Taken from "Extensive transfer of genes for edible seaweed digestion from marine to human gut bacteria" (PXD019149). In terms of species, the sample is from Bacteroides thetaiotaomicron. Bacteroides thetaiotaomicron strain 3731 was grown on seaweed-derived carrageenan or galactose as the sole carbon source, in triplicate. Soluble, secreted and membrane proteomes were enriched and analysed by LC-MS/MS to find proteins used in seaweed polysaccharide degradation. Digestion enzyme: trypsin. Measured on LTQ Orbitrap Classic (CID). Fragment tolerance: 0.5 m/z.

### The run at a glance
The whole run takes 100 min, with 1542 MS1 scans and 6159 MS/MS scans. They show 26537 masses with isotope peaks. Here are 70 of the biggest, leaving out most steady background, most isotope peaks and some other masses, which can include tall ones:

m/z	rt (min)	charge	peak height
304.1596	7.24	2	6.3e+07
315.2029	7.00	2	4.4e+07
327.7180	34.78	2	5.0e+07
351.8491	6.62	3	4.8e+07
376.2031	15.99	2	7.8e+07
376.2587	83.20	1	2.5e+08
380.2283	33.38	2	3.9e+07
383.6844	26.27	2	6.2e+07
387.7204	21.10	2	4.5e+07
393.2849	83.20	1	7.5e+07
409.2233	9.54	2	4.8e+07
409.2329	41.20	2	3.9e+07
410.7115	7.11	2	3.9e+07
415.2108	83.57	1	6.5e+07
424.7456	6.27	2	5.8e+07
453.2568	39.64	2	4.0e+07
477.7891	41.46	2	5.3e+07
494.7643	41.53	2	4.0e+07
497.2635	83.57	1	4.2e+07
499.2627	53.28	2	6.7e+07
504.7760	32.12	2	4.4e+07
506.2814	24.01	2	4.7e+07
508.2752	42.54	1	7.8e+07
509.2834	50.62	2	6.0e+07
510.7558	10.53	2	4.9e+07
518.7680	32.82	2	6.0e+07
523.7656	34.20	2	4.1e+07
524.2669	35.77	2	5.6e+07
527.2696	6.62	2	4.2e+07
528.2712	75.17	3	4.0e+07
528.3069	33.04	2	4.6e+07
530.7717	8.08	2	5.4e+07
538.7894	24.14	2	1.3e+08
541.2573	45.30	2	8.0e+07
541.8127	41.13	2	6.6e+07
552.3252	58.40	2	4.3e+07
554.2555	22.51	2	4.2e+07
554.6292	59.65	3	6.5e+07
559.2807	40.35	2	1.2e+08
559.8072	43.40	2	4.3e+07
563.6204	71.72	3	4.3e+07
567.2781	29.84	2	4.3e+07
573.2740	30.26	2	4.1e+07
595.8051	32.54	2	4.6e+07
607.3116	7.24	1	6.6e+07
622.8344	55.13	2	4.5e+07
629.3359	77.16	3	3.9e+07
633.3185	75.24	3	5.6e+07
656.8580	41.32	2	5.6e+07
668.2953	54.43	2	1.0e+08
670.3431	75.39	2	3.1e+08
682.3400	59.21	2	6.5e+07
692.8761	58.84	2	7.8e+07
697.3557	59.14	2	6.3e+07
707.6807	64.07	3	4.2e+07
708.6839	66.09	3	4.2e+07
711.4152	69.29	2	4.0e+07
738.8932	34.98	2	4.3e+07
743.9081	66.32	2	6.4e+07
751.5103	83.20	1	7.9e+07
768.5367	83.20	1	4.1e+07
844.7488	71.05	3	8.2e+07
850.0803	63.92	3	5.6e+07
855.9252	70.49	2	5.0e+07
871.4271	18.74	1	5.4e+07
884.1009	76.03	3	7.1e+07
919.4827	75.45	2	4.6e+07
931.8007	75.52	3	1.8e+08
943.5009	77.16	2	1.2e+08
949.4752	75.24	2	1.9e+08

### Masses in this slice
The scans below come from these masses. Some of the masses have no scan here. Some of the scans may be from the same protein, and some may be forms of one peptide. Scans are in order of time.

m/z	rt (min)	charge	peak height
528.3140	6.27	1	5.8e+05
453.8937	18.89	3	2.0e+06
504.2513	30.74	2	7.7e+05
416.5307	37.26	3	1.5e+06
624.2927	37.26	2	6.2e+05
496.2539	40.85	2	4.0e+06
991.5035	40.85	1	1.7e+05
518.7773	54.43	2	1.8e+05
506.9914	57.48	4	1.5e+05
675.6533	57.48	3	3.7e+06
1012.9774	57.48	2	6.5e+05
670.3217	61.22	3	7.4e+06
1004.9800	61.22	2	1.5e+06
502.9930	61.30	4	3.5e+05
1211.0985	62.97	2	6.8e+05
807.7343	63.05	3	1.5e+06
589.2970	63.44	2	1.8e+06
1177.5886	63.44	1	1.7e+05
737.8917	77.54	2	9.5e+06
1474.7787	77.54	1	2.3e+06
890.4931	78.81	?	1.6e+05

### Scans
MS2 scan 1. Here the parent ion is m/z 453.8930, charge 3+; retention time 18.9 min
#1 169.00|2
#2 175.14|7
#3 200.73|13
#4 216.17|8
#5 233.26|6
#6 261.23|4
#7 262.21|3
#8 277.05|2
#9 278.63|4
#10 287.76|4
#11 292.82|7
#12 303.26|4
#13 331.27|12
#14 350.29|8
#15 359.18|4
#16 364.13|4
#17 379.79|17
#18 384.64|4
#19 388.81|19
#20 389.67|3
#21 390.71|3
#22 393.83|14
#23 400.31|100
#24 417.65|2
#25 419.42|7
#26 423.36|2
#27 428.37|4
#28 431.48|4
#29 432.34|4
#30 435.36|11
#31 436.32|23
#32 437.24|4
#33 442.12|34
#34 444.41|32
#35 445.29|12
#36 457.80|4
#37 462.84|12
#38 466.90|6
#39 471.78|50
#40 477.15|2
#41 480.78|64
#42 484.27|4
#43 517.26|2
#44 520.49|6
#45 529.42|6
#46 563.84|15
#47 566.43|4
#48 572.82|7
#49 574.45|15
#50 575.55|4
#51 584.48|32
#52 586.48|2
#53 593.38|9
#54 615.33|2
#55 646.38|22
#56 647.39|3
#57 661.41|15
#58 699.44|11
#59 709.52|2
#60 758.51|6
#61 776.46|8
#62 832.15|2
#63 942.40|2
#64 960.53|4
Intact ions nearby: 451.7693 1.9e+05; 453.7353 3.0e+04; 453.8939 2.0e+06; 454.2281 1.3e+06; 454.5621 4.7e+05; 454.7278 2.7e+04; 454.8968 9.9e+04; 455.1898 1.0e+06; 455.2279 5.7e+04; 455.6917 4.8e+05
Call: unassigned

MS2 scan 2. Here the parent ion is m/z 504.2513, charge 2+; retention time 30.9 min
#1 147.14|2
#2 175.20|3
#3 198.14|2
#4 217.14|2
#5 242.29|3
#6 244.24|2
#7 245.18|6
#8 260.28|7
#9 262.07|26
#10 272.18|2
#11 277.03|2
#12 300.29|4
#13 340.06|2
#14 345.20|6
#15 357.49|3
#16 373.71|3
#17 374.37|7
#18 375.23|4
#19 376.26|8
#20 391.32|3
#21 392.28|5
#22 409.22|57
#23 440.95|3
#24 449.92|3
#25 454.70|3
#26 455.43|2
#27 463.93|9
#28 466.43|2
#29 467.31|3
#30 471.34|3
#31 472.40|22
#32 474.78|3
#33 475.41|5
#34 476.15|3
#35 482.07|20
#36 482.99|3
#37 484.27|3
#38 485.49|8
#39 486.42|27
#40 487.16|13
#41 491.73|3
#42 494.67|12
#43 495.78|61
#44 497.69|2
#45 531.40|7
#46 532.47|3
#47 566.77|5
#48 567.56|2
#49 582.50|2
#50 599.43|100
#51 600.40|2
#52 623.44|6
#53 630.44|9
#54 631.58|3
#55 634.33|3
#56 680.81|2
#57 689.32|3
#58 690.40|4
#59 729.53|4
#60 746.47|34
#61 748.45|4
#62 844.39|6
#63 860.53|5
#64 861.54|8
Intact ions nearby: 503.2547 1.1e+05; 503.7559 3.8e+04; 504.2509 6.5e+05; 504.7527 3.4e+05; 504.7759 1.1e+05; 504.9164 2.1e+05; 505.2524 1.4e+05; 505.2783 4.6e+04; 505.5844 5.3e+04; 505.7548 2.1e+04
Call: M(+15.99)NFPQNLK (confidence 99%)
From: Glycine cleavage system H protein (gcvH, Q8A4S8)
Fragment matches: y1 (147.14), y2-H2O (242.29), b2-H2O (244.24), b2-NH3 (245.18), y2 (260.28), b2 (262.07), y3 (374.37), b3-NH3 (392.28), b3 (409.22), y5 (599.43), y5 isotope (600.40), b5 (634.33), y6-NH3 (729.53), y6 (746.47), b6 (748.45), b7-NH3 (844.39), y7 (860.53), b7 (861.54)

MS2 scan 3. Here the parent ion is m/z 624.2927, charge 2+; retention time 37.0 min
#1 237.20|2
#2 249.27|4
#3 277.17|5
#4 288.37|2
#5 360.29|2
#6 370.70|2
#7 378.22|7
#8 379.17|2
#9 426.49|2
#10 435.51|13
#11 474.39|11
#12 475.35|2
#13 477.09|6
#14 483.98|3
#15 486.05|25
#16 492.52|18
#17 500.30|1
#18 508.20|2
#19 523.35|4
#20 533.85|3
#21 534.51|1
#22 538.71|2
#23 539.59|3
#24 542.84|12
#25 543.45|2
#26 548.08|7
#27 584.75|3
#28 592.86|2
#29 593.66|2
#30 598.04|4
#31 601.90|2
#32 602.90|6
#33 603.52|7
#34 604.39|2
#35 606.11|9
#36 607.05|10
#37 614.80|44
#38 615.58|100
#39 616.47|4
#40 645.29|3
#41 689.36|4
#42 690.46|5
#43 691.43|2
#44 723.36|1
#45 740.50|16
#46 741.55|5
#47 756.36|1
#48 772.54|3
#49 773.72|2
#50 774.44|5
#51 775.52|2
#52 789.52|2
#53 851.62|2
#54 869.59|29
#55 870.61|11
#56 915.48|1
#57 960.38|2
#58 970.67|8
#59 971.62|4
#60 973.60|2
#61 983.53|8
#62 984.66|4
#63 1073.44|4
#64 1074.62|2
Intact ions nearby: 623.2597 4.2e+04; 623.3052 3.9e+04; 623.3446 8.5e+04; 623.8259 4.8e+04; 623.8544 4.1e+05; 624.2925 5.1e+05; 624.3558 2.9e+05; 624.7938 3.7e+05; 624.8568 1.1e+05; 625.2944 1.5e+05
Call: YTNEHEWIR (confidence 99%)
From: Glycine cleavage system H protein (gcvH, Q8A4S8)
Fragment matches: a2 (237.20), y6++ (435.51), y3 (474.39), y3 isotope (475.35), y7++ (492.52), b4 (508.20), y8++ (542.84), y4 (603.52), y4 isotope (604.39), p-H2O++ (615.58), b5 (645.29), y5 (740.50), y5 isotope (741.55), b6-H2O (756.36), b6 (774.44), b6 isotope (775.52), y6 (869.59), y6 isotope (870.61), y7 (983.53), y7 isotope (984.66), b8 (1073.44), b8 isotope (1074.62)

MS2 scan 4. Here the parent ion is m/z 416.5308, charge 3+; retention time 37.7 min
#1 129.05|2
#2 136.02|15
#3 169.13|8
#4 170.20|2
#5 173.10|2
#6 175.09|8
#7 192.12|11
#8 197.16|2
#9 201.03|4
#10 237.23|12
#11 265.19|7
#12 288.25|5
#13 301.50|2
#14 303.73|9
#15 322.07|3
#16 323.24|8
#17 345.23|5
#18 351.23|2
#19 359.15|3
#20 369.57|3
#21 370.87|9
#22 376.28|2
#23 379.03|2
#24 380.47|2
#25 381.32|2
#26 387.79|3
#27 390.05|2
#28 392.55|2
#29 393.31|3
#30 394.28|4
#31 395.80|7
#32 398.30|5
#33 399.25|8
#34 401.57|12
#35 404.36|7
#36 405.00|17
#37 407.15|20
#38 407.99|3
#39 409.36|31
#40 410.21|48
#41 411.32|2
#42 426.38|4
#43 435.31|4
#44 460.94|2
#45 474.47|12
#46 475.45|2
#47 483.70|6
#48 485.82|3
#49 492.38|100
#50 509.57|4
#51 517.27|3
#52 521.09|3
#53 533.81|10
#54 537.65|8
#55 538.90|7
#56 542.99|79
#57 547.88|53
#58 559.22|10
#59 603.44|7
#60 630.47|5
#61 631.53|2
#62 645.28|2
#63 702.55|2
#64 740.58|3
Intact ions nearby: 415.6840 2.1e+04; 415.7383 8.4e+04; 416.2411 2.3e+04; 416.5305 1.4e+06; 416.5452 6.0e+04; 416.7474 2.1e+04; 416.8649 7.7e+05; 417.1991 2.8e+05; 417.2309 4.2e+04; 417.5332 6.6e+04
Same neutral mass as scan 3, at another charge. The peaks in common include scan 3's b5, y3, y4, y5, y6++, y7++ and y8++.
Call: YTNEHEWIR (confidence 99%)
From: Glycine cleavage system H protein (gcvH, Q8A4S8)
Fragment matches: y1 (175.09), a2 (237.23), b2 (265.19), y2 (288.25), a3 (351.23), y5++ (370.87), b6++ (387.79), y6++ (435.31), y3 (474.47), y3 isotope (475.45), y7++ (492.38), y8-H2O++ (533.81), y8++ (542.99), y4 (603.44), b5 (645.28), y5 (740.58)

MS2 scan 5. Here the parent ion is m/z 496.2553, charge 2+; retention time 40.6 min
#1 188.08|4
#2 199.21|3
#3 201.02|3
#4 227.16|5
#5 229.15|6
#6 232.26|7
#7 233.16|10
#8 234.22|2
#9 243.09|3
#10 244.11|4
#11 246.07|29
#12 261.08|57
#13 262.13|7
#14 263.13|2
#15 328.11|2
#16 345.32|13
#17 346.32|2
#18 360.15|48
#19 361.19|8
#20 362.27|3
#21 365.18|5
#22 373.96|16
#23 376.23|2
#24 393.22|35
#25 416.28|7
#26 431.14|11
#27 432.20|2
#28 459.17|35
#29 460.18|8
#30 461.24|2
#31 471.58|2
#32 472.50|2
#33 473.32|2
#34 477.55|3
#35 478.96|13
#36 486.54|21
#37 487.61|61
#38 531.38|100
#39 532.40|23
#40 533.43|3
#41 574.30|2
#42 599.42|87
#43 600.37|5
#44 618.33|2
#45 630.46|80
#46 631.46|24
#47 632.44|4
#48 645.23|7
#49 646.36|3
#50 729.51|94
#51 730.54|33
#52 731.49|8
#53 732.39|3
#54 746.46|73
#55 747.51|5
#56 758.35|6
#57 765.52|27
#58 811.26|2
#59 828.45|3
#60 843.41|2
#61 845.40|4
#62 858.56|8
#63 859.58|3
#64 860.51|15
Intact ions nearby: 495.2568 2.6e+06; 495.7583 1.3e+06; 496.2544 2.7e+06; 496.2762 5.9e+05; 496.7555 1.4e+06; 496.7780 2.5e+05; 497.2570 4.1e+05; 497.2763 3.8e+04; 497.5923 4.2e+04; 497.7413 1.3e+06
Relative to scan 2, this peptide measures about 15.99 Da lighter. Recurring here: that scan's y5, y6 and y7. Moved by the same mass: that scan's b2 to 246.07, b3 to 393.22, b5 to 618.33, b6 to 732.39, b7 to 845.40.
Call: MNFPQNLK (confidence 98%)
From: Glycine cleavage system H protein (gcvH, Q8A4S8)
Fragment matches: b2-NH3 (229.15), b2 (246.07), a3 (365.18), y6++ (373.96), b3-NH3 (376.23), b3 (393.22), p-H2O++ (487.61), y5 (599.42), b5 (618.33), b6 (732.39), y6 (746.46), y6 isotope (747.51), b7-NH3 (828.45), b7 (845.40), y7 (860.51)

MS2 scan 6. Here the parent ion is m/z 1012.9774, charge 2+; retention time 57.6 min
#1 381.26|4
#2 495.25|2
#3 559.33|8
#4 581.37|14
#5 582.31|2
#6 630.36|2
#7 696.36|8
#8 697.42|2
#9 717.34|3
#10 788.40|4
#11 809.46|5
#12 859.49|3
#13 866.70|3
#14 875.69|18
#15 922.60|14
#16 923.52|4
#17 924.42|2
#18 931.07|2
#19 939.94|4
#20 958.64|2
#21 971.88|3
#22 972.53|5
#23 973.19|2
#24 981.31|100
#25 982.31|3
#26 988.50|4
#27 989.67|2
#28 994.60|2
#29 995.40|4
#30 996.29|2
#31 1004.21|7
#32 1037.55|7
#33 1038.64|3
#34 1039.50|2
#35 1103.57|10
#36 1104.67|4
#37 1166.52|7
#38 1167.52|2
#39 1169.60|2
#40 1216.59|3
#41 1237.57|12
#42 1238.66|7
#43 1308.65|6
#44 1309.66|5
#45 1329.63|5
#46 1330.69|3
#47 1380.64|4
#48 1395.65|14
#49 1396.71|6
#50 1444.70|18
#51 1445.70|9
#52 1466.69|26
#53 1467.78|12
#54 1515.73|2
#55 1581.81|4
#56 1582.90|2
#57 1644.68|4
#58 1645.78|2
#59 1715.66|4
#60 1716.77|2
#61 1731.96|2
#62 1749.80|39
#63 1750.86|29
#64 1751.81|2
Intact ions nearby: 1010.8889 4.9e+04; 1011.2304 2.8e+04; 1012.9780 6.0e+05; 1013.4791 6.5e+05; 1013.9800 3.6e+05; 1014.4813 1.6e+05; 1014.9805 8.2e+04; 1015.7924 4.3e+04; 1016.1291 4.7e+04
Call: M(+15.99)KPADASAAEDLLDAEAYK (confidence 99%)
From: Glycine cleavage system H protein (gcvH, Q8A4S8)
Fragment matches: y3 (381.26), b5 (559.33), y5 (581.37), y5 isotope (582.31), b6 (630.36), y6 (696.36), y6 isotope (697.42), b7 (717.34), b8 (788.40), y7 (809.46), b9 (859.49), y17++ (875.69), y8 (922.60), y8 isotope (923.52), b10 (988.50), b10 isotope (989.67), y9 (1037.55), y9 isotope (1038.64), b11 (1103.57), b11 isotope (1104.67), y10 (1166.52), y10 isotope (1167.52), b12 (1216.59), y11 (1237.57), y11 isotope (1238.66), y12 (1308.65), y12 isotope (1309.66), b13 (1329.63), b13 isotope (1330.69), y13 (1395.65), y13 isotope (1396.71), b14 (1444.70), b14 isotope (1445.70), y14 (1466.69), y14 isotope (1467.78), b15 (1515.73), y15 (1581.81), y15 isotope (1582.90), b16 (1644.68), b16 isotope (1645.78), b17 (1715.66), b17 isotope (1716.77), y17 (1749.80), y17 isotope (1750.86)

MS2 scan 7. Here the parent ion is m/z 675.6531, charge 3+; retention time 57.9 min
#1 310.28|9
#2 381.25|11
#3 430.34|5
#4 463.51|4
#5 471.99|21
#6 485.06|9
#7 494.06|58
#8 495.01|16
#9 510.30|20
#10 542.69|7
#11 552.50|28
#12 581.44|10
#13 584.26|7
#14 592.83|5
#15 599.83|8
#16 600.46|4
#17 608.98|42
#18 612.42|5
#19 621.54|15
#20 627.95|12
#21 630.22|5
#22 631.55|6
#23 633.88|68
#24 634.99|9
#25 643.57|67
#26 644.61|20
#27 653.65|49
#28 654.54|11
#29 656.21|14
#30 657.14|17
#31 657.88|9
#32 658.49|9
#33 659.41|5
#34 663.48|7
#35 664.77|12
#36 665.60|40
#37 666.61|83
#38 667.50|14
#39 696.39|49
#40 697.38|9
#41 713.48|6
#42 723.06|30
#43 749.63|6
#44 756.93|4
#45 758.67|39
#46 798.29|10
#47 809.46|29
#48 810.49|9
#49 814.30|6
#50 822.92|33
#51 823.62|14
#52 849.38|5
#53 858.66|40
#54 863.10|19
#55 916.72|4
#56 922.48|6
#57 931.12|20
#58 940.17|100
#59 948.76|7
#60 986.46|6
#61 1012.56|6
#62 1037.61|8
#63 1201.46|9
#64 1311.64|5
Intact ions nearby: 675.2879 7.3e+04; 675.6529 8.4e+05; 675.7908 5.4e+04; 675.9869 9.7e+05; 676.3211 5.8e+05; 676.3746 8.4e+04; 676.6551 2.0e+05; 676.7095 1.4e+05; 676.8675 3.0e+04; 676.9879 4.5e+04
Same neutral mass as scan 6, in a different charge state and at about the same time. Recurring here: that scan's b6, y3, y5, y6, y7, y8 and y9.
Call: M(+15.99)KPADASAAEDLLDAEAYK (confidence 99%)
From: Glycine cleavage system H protein (gcvH, Q8A4S8)
Fragment matches: y2 (310.28), y3 (381.25), b9++ (430.34), y4 (510.30), b11++ (552.50), y5 (581.44), b12-H2O++ (599.83), b12++ (608.98), b6-H2O (612.42), b6 (630.22), b13++ (665.60), y6 (696.39), y6 isotope (697.38), b14++ (723.06), b15-H2O++ (749.63), b15++ (758.67), y7 (809.46), y7 isotope (810.49), b16++ (822.92), b17-H2O++ (849.38), b17++ (858.66), y8 (922.48), b18++ (940.17), y9 (1037.61), b13-H2O (1311.64)

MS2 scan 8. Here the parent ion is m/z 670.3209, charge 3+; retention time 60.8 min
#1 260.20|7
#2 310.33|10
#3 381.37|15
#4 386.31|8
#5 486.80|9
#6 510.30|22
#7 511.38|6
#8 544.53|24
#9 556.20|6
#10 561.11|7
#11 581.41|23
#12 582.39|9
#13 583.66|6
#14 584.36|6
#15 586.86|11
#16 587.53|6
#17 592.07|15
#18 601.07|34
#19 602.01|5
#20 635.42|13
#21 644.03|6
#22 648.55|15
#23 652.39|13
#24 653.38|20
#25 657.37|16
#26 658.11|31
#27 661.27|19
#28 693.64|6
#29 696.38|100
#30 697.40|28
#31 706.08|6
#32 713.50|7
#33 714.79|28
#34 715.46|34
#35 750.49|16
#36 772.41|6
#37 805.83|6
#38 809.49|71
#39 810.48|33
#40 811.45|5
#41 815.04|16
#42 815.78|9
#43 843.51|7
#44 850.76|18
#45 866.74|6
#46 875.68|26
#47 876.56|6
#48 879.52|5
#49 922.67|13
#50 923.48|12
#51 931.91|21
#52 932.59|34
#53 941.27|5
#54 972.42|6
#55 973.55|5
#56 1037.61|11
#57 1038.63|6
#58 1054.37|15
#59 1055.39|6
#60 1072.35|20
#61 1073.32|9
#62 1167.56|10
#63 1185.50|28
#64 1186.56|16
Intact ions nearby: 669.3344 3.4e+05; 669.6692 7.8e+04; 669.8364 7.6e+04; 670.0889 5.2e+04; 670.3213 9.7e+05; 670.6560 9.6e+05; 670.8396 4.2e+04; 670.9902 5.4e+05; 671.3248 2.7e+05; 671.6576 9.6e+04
Compared with scan 7, this peptide measures about 16.00 Da lighter. The peaks in common include scan 7's y2, y3, y4, y5, y6, y7, y8 and y9. Moved by the same mass, divided by the ion's charge: that scan's b11++ to 544.53, b12++ to 601.07, b13++ to 657.37, b14++ to 714.79, b15++ to 750.49.
Call: MKPADASAAEDLLDAEAYK (confidence 99%)
From: Glycine cleavage system H protein (gcvH, Q8A4S8)
Fragment matches: b2 (260.20), y2 (310.33), y3 (381.37), b10++ (486.80), y4 (510.30), y4 isotope (511.38), b11++ (544.53), y5 (581.41), y5 isotope (582.39), b12-H2O++ (592.07), b12++ (601.07), b13-H2O++ (648.55), b13++ (657.37), y6 (696.38), y6 isotope (697.40), b14-H2O++ (706.08), b14++ (714.79), b15++ (750.49), b8 (772.41), y7 (809.49), y7 isotope (810.48), b16++ (815.04), b9 (843.51), b17++ (850.76), y17++ (875.68), y8 (922.67), b18++ (931.91), b10 (972.42), y9 (1037.61), y9 isotope (1038.63)

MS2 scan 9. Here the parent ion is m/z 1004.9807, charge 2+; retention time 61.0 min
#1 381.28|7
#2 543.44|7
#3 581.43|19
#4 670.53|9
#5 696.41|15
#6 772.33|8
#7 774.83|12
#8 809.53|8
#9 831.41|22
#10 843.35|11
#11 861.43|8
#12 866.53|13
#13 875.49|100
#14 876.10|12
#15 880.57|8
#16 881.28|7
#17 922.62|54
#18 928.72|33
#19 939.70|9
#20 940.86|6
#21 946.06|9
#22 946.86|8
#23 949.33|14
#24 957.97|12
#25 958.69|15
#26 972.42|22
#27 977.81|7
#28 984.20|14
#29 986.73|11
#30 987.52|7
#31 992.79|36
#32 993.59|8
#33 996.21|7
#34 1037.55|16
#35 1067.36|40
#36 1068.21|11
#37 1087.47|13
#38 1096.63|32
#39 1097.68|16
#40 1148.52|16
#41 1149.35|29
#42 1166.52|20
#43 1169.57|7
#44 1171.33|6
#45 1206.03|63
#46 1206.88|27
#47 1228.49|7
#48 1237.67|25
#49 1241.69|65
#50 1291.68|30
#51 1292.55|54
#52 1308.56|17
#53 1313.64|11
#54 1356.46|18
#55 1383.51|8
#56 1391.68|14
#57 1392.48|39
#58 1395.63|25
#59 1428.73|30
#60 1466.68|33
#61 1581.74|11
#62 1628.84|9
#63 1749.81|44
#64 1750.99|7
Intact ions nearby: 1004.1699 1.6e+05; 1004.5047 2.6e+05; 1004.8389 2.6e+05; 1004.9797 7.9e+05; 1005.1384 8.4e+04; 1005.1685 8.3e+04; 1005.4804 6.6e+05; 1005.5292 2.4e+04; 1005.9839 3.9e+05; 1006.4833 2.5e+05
The same neutral mass as scan 8, in a different charge state and at about the same time. Shared peaks include that scan's b10, y3, y5, y6, y7, y8, y9 and y17++.
Call: MKPADASAAEDLLDAEAYK (confidence 99%)
From: Glycine cleavage system H protein (gcvH, Q8A4S8)
Fragment matches: y3 (381.28), b5 (543.44), y5 (581.43), y6 (696.41), b8 (772.33), y7 (809.53), b9 (843.35), y17-H2O++ (866.53), y17++ (875.49), y8 (922.62), y18++ (939.70), b10 (972.42), p-H2O++ (996.21), y9 (1037.55), b11 (1087.47), y10-H2O (1148.52), y10 (1166.52), y11 (1237.67), y12-NH3 (1291.68), y12 (1308.56), b13 (1313.64), y13 (1395.63), b14 (1428.73), y14 (1466.68), y15 (1581.74), b16 (1628.84), y17 (1749.81), y17 isotope (1750.99)

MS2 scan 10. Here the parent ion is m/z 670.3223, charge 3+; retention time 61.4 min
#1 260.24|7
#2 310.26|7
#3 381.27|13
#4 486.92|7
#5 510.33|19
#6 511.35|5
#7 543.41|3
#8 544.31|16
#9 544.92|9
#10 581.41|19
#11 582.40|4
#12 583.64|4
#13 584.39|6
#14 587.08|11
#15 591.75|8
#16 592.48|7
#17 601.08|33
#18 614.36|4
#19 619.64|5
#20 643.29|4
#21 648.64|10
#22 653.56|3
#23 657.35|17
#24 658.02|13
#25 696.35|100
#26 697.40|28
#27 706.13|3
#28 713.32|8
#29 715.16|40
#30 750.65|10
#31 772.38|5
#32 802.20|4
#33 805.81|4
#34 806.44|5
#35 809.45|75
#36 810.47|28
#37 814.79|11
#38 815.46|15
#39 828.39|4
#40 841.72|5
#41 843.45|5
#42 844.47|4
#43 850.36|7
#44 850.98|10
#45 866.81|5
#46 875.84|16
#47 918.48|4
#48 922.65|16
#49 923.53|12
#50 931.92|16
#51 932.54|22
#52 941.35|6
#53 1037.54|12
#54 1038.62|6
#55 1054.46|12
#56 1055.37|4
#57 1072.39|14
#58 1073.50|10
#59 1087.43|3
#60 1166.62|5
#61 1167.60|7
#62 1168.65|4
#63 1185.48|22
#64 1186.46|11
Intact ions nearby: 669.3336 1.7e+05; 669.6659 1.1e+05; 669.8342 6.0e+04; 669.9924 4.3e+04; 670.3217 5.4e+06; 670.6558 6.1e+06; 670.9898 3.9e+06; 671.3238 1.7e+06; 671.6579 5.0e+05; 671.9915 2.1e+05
The same neutral mass as scan 9, at another charge and at about the same time. Recurring here: scan 9's y3, y5, y6, y7, y8, y9, y10 and y17++.
Call: MKPADASAAEDLLDAEAYK (confidence 99%)
From: Glycine cleavage system H protein (gcvH, Q8A4S8)
Fragment matches: b2 (260.24), y2 (310.26), y3 (381.27), b10++ (486.92), y4 (510.33), y4 isotope (511.35), b5 (543.41), b11++ (544.31), y5 (581.41), y5 isotope (582.40), b12++ (601.08), b6 (614.36), b13++ (657.35), y6 (696.35), y6 isotope (697.40), b14++ (715.16), b15++ (750.65), b8 (772.38), y7 (809.45), y7 isotope (810.47), b16++ (814.79), b9 (843.45), b17++ (850.36), y17++ (875.84), y8 (922.65), y8 isotope (923.53), b18++ (931.92), y9 (1037.54), y9 isotope (1038.62), b11 (1087.43), y10 (1166.62)

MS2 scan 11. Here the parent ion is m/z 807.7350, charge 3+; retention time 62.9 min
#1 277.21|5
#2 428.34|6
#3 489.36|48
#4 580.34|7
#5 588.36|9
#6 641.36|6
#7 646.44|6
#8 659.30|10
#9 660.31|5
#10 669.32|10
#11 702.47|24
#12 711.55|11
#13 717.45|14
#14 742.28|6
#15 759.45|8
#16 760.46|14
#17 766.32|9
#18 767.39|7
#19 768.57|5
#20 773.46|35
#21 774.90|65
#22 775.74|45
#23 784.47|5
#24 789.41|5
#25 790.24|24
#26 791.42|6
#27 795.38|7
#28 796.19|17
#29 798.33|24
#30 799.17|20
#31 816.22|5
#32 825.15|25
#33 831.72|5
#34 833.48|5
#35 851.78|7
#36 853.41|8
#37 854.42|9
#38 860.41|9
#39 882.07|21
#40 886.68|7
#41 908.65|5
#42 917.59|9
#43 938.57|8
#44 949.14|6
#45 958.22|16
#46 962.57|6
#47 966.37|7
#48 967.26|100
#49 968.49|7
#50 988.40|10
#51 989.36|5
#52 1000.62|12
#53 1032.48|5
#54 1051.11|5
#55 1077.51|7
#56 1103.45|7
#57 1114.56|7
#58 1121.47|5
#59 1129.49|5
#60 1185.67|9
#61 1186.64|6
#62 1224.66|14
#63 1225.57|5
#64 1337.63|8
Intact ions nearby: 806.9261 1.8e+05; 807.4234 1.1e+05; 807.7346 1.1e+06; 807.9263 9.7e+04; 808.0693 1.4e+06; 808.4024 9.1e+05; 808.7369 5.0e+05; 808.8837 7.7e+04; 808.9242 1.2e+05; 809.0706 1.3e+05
Call: GTTQGTITDIDGNFNLANVPSSAK (confidence 99%)
From: SusC/RagA family TonB-linked outer membrane protein (BatF92_35430, A0A679HBT3)
Fragment matches: y5 (489.36), y6 (588.36), b7-H2O (641.36), b7 (659.30), b7 isotope (660.31), y7 (702.47), b14++ (711.55), y14++ (717.45), b15-H2O++ (759.45), b8 (760.46), y8 (773.46), b16++ (825.15), y16++ (831.72), b17++ (860.41), y17++ (882.07), y9 (886.68), b18-H2O++ (908.65), b18++ (917.59), y18++ (938.57), b19-H2O++ (958.22), b19++ (967.26), y10 (1000.62), b11 (1103.45)

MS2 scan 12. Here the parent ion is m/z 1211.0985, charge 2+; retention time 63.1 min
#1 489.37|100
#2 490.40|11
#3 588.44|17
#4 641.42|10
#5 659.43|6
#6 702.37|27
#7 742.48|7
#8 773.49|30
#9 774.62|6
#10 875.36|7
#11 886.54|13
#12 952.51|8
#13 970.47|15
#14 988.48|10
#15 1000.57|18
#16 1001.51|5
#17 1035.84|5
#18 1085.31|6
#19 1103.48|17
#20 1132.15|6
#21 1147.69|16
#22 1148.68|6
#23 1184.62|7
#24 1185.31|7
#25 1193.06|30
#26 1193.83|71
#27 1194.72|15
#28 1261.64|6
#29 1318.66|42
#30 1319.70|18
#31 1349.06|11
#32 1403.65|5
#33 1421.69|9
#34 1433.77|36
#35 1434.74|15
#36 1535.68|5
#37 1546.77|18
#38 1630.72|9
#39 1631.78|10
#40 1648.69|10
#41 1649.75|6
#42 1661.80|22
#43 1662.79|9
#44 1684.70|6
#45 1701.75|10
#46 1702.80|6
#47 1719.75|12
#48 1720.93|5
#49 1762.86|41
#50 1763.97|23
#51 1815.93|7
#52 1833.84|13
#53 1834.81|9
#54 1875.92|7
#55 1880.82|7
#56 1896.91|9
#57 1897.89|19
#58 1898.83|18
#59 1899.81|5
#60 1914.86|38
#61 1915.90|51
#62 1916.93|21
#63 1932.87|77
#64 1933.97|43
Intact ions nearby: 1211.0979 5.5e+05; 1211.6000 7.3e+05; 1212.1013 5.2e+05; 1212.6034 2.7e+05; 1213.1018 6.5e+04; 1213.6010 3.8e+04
Same neutral mass as scan 11, at another charge and at about the same time. Shared peaks include scan 11's b7, b11, y5, y6, y7, y8, y9 and y10.
Call: GTTQGTITDIDGNFNLANVPSSAK (confidence 99%)
From: SusC/RagA family TonB-linked outer membrane protein (BatF92_35430, A0A679HBT3)
Fragment matches: y5 (489.37), y5 isotope (490.40), y6 (588.44), b7-H2O (641.42), b7 (659.43), y7 (702.37), b8-H2O (742.48), y8 (773.49), y8 isotope (774.62), b9 (875.36), y9 (886.54), b10-H2O (970.47), b10 (988.48), y10 (1000.57), y10 isotope (1001.51), b11 (1103.48), y22++ (1132.15), y11 (1147.69), y11 isotope (1148.68), y12 (1261.64), y13 (1318.66), y13 isotope (1319.70), b14-H2O (1403.65), b14 (1421.69), y14 (1433.77), y14 isotope (1434.74), b15 (1535.68), y15 (1546.77), b16-H2O (1630.72), b16-NH3 (1631.78), b16 (1648.69), b16 isotope (1649.75), y16 (1661.80), y16 isotope (1662.79), b17-H2O (1701.75), b17 (1719.75), b17 isotope (1720.93), y17 (1762.86), y17 isotope (1763.97), b18-H2O (1815.93), b18 (1833.84), b18 isotope (1834.81), y18 (1875.92), b19-H2O (1914.86), b19-NH3 (1915.90), b19-NH3 isotope (1916.93), b19 (1932.87), b19 isotope (1933.97)

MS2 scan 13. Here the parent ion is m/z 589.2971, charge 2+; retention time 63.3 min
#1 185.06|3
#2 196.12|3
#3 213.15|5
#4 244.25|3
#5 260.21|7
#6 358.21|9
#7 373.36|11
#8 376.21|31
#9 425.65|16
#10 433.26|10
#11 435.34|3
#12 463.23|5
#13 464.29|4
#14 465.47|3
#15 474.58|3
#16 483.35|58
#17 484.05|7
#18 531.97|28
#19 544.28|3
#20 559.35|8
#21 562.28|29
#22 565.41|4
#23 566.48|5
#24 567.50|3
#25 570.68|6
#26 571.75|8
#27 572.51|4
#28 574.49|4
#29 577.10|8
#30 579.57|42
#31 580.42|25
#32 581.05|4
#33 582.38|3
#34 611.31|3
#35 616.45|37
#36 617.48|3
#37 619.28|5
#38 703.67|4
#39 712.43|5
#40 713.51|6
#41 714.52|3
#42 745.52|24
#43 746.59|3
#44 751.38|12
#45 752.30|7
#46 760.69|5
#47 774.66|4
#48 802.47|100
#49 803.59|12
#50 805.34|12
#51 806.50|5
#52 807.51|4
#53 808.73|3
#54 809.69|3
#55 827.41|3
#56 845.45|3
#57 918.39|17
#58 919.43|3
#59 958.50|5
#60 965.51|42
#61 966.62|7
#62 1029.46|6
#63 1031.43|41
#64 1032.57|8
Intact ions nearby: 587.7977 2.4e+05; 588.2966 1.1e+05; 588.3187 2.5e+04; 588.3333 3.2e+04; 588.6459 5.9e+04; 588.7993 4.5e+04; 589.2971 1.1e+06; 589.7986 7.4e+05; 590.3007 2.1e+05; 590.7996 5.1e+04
Call: DPYGEGWLIK (confidence 99%)
From: Glycine cleavage system H protein (gcvH, Q8A4S8)
Fragment matches: a2 (185.06), b2 (213.15), y2 (260.21), b3-H2O (358.21), y3 (373.36), b3 (376.21), b4 (433.26), y8++ (483.35), y9++ (531.97), b5-H2O (544.28), y4 (559.35), b5 (562.28), y5 (616.45), y5 isotope (617.48), b6 (619.28), y6 (745.52), y6 isotope (746.59), y7 (802.47), y7 isotope (803.59), b7 (805.34), b7 isotope (806.50), b8 (918.39), b8 isotope (919.43), y8 (965.51), y8 isotope (966.62), b9 (1031.43), b9 isotope (1032.57)

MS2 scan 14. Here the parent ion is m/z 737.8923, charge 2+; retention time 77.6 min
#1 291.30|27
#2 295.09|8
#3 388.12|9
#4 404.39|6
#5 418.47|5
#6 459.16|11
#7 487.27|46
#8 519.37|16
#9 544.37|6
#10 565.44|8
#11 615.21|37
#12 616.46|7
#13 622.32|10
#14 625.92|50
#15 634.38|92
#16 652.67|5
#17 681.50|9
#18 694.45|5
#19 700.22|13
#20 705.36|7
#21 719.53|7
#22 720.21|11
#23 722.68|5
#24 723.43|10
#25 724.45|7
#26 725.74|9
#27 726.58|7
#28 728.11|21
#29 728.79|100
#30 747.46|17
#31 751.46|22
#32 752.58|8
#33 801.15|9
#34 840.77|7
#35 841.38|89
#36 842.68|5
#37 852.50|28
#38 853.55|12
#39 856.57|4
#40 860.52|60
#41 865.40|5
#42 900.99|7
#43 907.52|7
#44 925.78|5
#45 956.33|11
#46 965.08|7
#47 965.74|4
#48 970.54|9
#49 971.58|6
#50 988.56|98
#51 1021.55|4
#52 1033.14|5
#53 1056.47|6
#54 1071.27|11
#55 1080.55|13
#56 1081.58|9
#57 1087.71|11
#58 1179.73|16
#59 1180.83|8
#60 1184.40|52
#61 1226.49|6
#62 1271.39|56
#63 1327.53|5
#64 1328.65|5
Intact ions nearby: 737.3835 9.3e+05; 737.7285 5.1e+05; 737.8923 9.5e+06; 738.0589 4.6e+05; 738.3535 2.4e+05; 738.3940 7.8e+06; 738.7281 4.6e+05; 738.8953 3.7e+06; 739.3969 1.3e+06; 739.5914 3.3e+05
Call: (-17.03)-QIYVQIIDDLSGK (confidence 99%)
From: Large ribosomal subunit protein uL18 (rplR, Q8A492)
Fragment matches: y3 (291.30), b3 (388.12), y4 (404.39), a4 (459.16), b4 (487.27), y5 (519.37), y10++ (544.37), b5 (615.21), y11++ (625.92), y6 (634.38), p-H2O++ (728.79), y7 (747.46), b7 (841.38), y8 (860.52), b8 (956.33), y9-H2O (970.54), y9 (988.56), y10 (1087.71), b10 (1184.40), b11 (1271.39), b12 (1328.65)

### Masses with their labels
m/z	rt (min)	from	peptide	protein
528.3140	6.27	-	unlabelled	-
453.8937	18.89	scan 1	unlabelled	-
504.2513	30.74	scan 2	M(+15.99)NFPQNLK	gcvH
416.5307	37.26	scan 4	YTNEHEWIR	gcvH
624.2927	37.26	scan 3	YTNEHEWIR	gcvH
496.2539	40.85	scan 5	MNFPQNLK	gcvH
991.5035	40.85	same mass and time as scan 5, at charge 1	MNFPQNLK	gcvH
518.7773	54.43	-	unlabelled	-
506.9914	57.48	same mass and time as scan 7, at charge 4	M(+15.99)KPADASAAEDLLDAEAYK	gcvH
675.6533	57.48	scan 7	M(+15.99)KPADASAAEDLLDAEAYK	gcvH
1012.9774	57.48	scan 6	M(+15.99)KPADASAAEDLLDAEAYK	gcvH
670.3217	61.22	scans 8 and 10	MKPADASAAEDLLDAEAYK	gcvH
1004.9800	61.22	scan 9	MKPADASAAEDLLDAEAYK	gcvH
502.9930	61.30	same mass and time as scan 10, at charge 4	MKPADASAAEDLLDAEAYK	gcvH
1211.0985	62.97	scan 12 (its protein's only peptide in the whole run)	GTTQGTITDIDGNFNLANVPSSAK	SusC/RagA family TonB-linked outer membrane protein (A0A679HBT3) (rests on one peptide)
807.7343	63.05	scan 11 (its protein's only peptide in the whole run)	GTTQGTITDIDGNFNLANVPSSAK	SusC/RagA family TonB-linked outer membrane protein (A0A679HBT3) (rests on one peptide)
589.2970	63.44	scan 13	DPYGEGWLIK	gcvH
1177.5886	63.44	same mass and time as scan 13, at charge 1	DPYGEGWLIK	gcvH
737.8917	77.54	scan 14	(-17.03)-QIYVQIIDDLSGK	rplR
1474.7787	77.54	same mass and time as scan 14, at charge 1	(-17.03)-QIYVQIIDDLSGK	rplR
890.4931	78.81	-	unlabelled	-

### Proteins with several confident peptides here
- Scans 2, 3, 4, 5, 6, 7, 8, 9, 10 and 13: 4 peptides of Glycine cleavage system H protein (gcvH, Q8A4S8). These scans cover residues 1-17 and 93-121 of its 126 residues.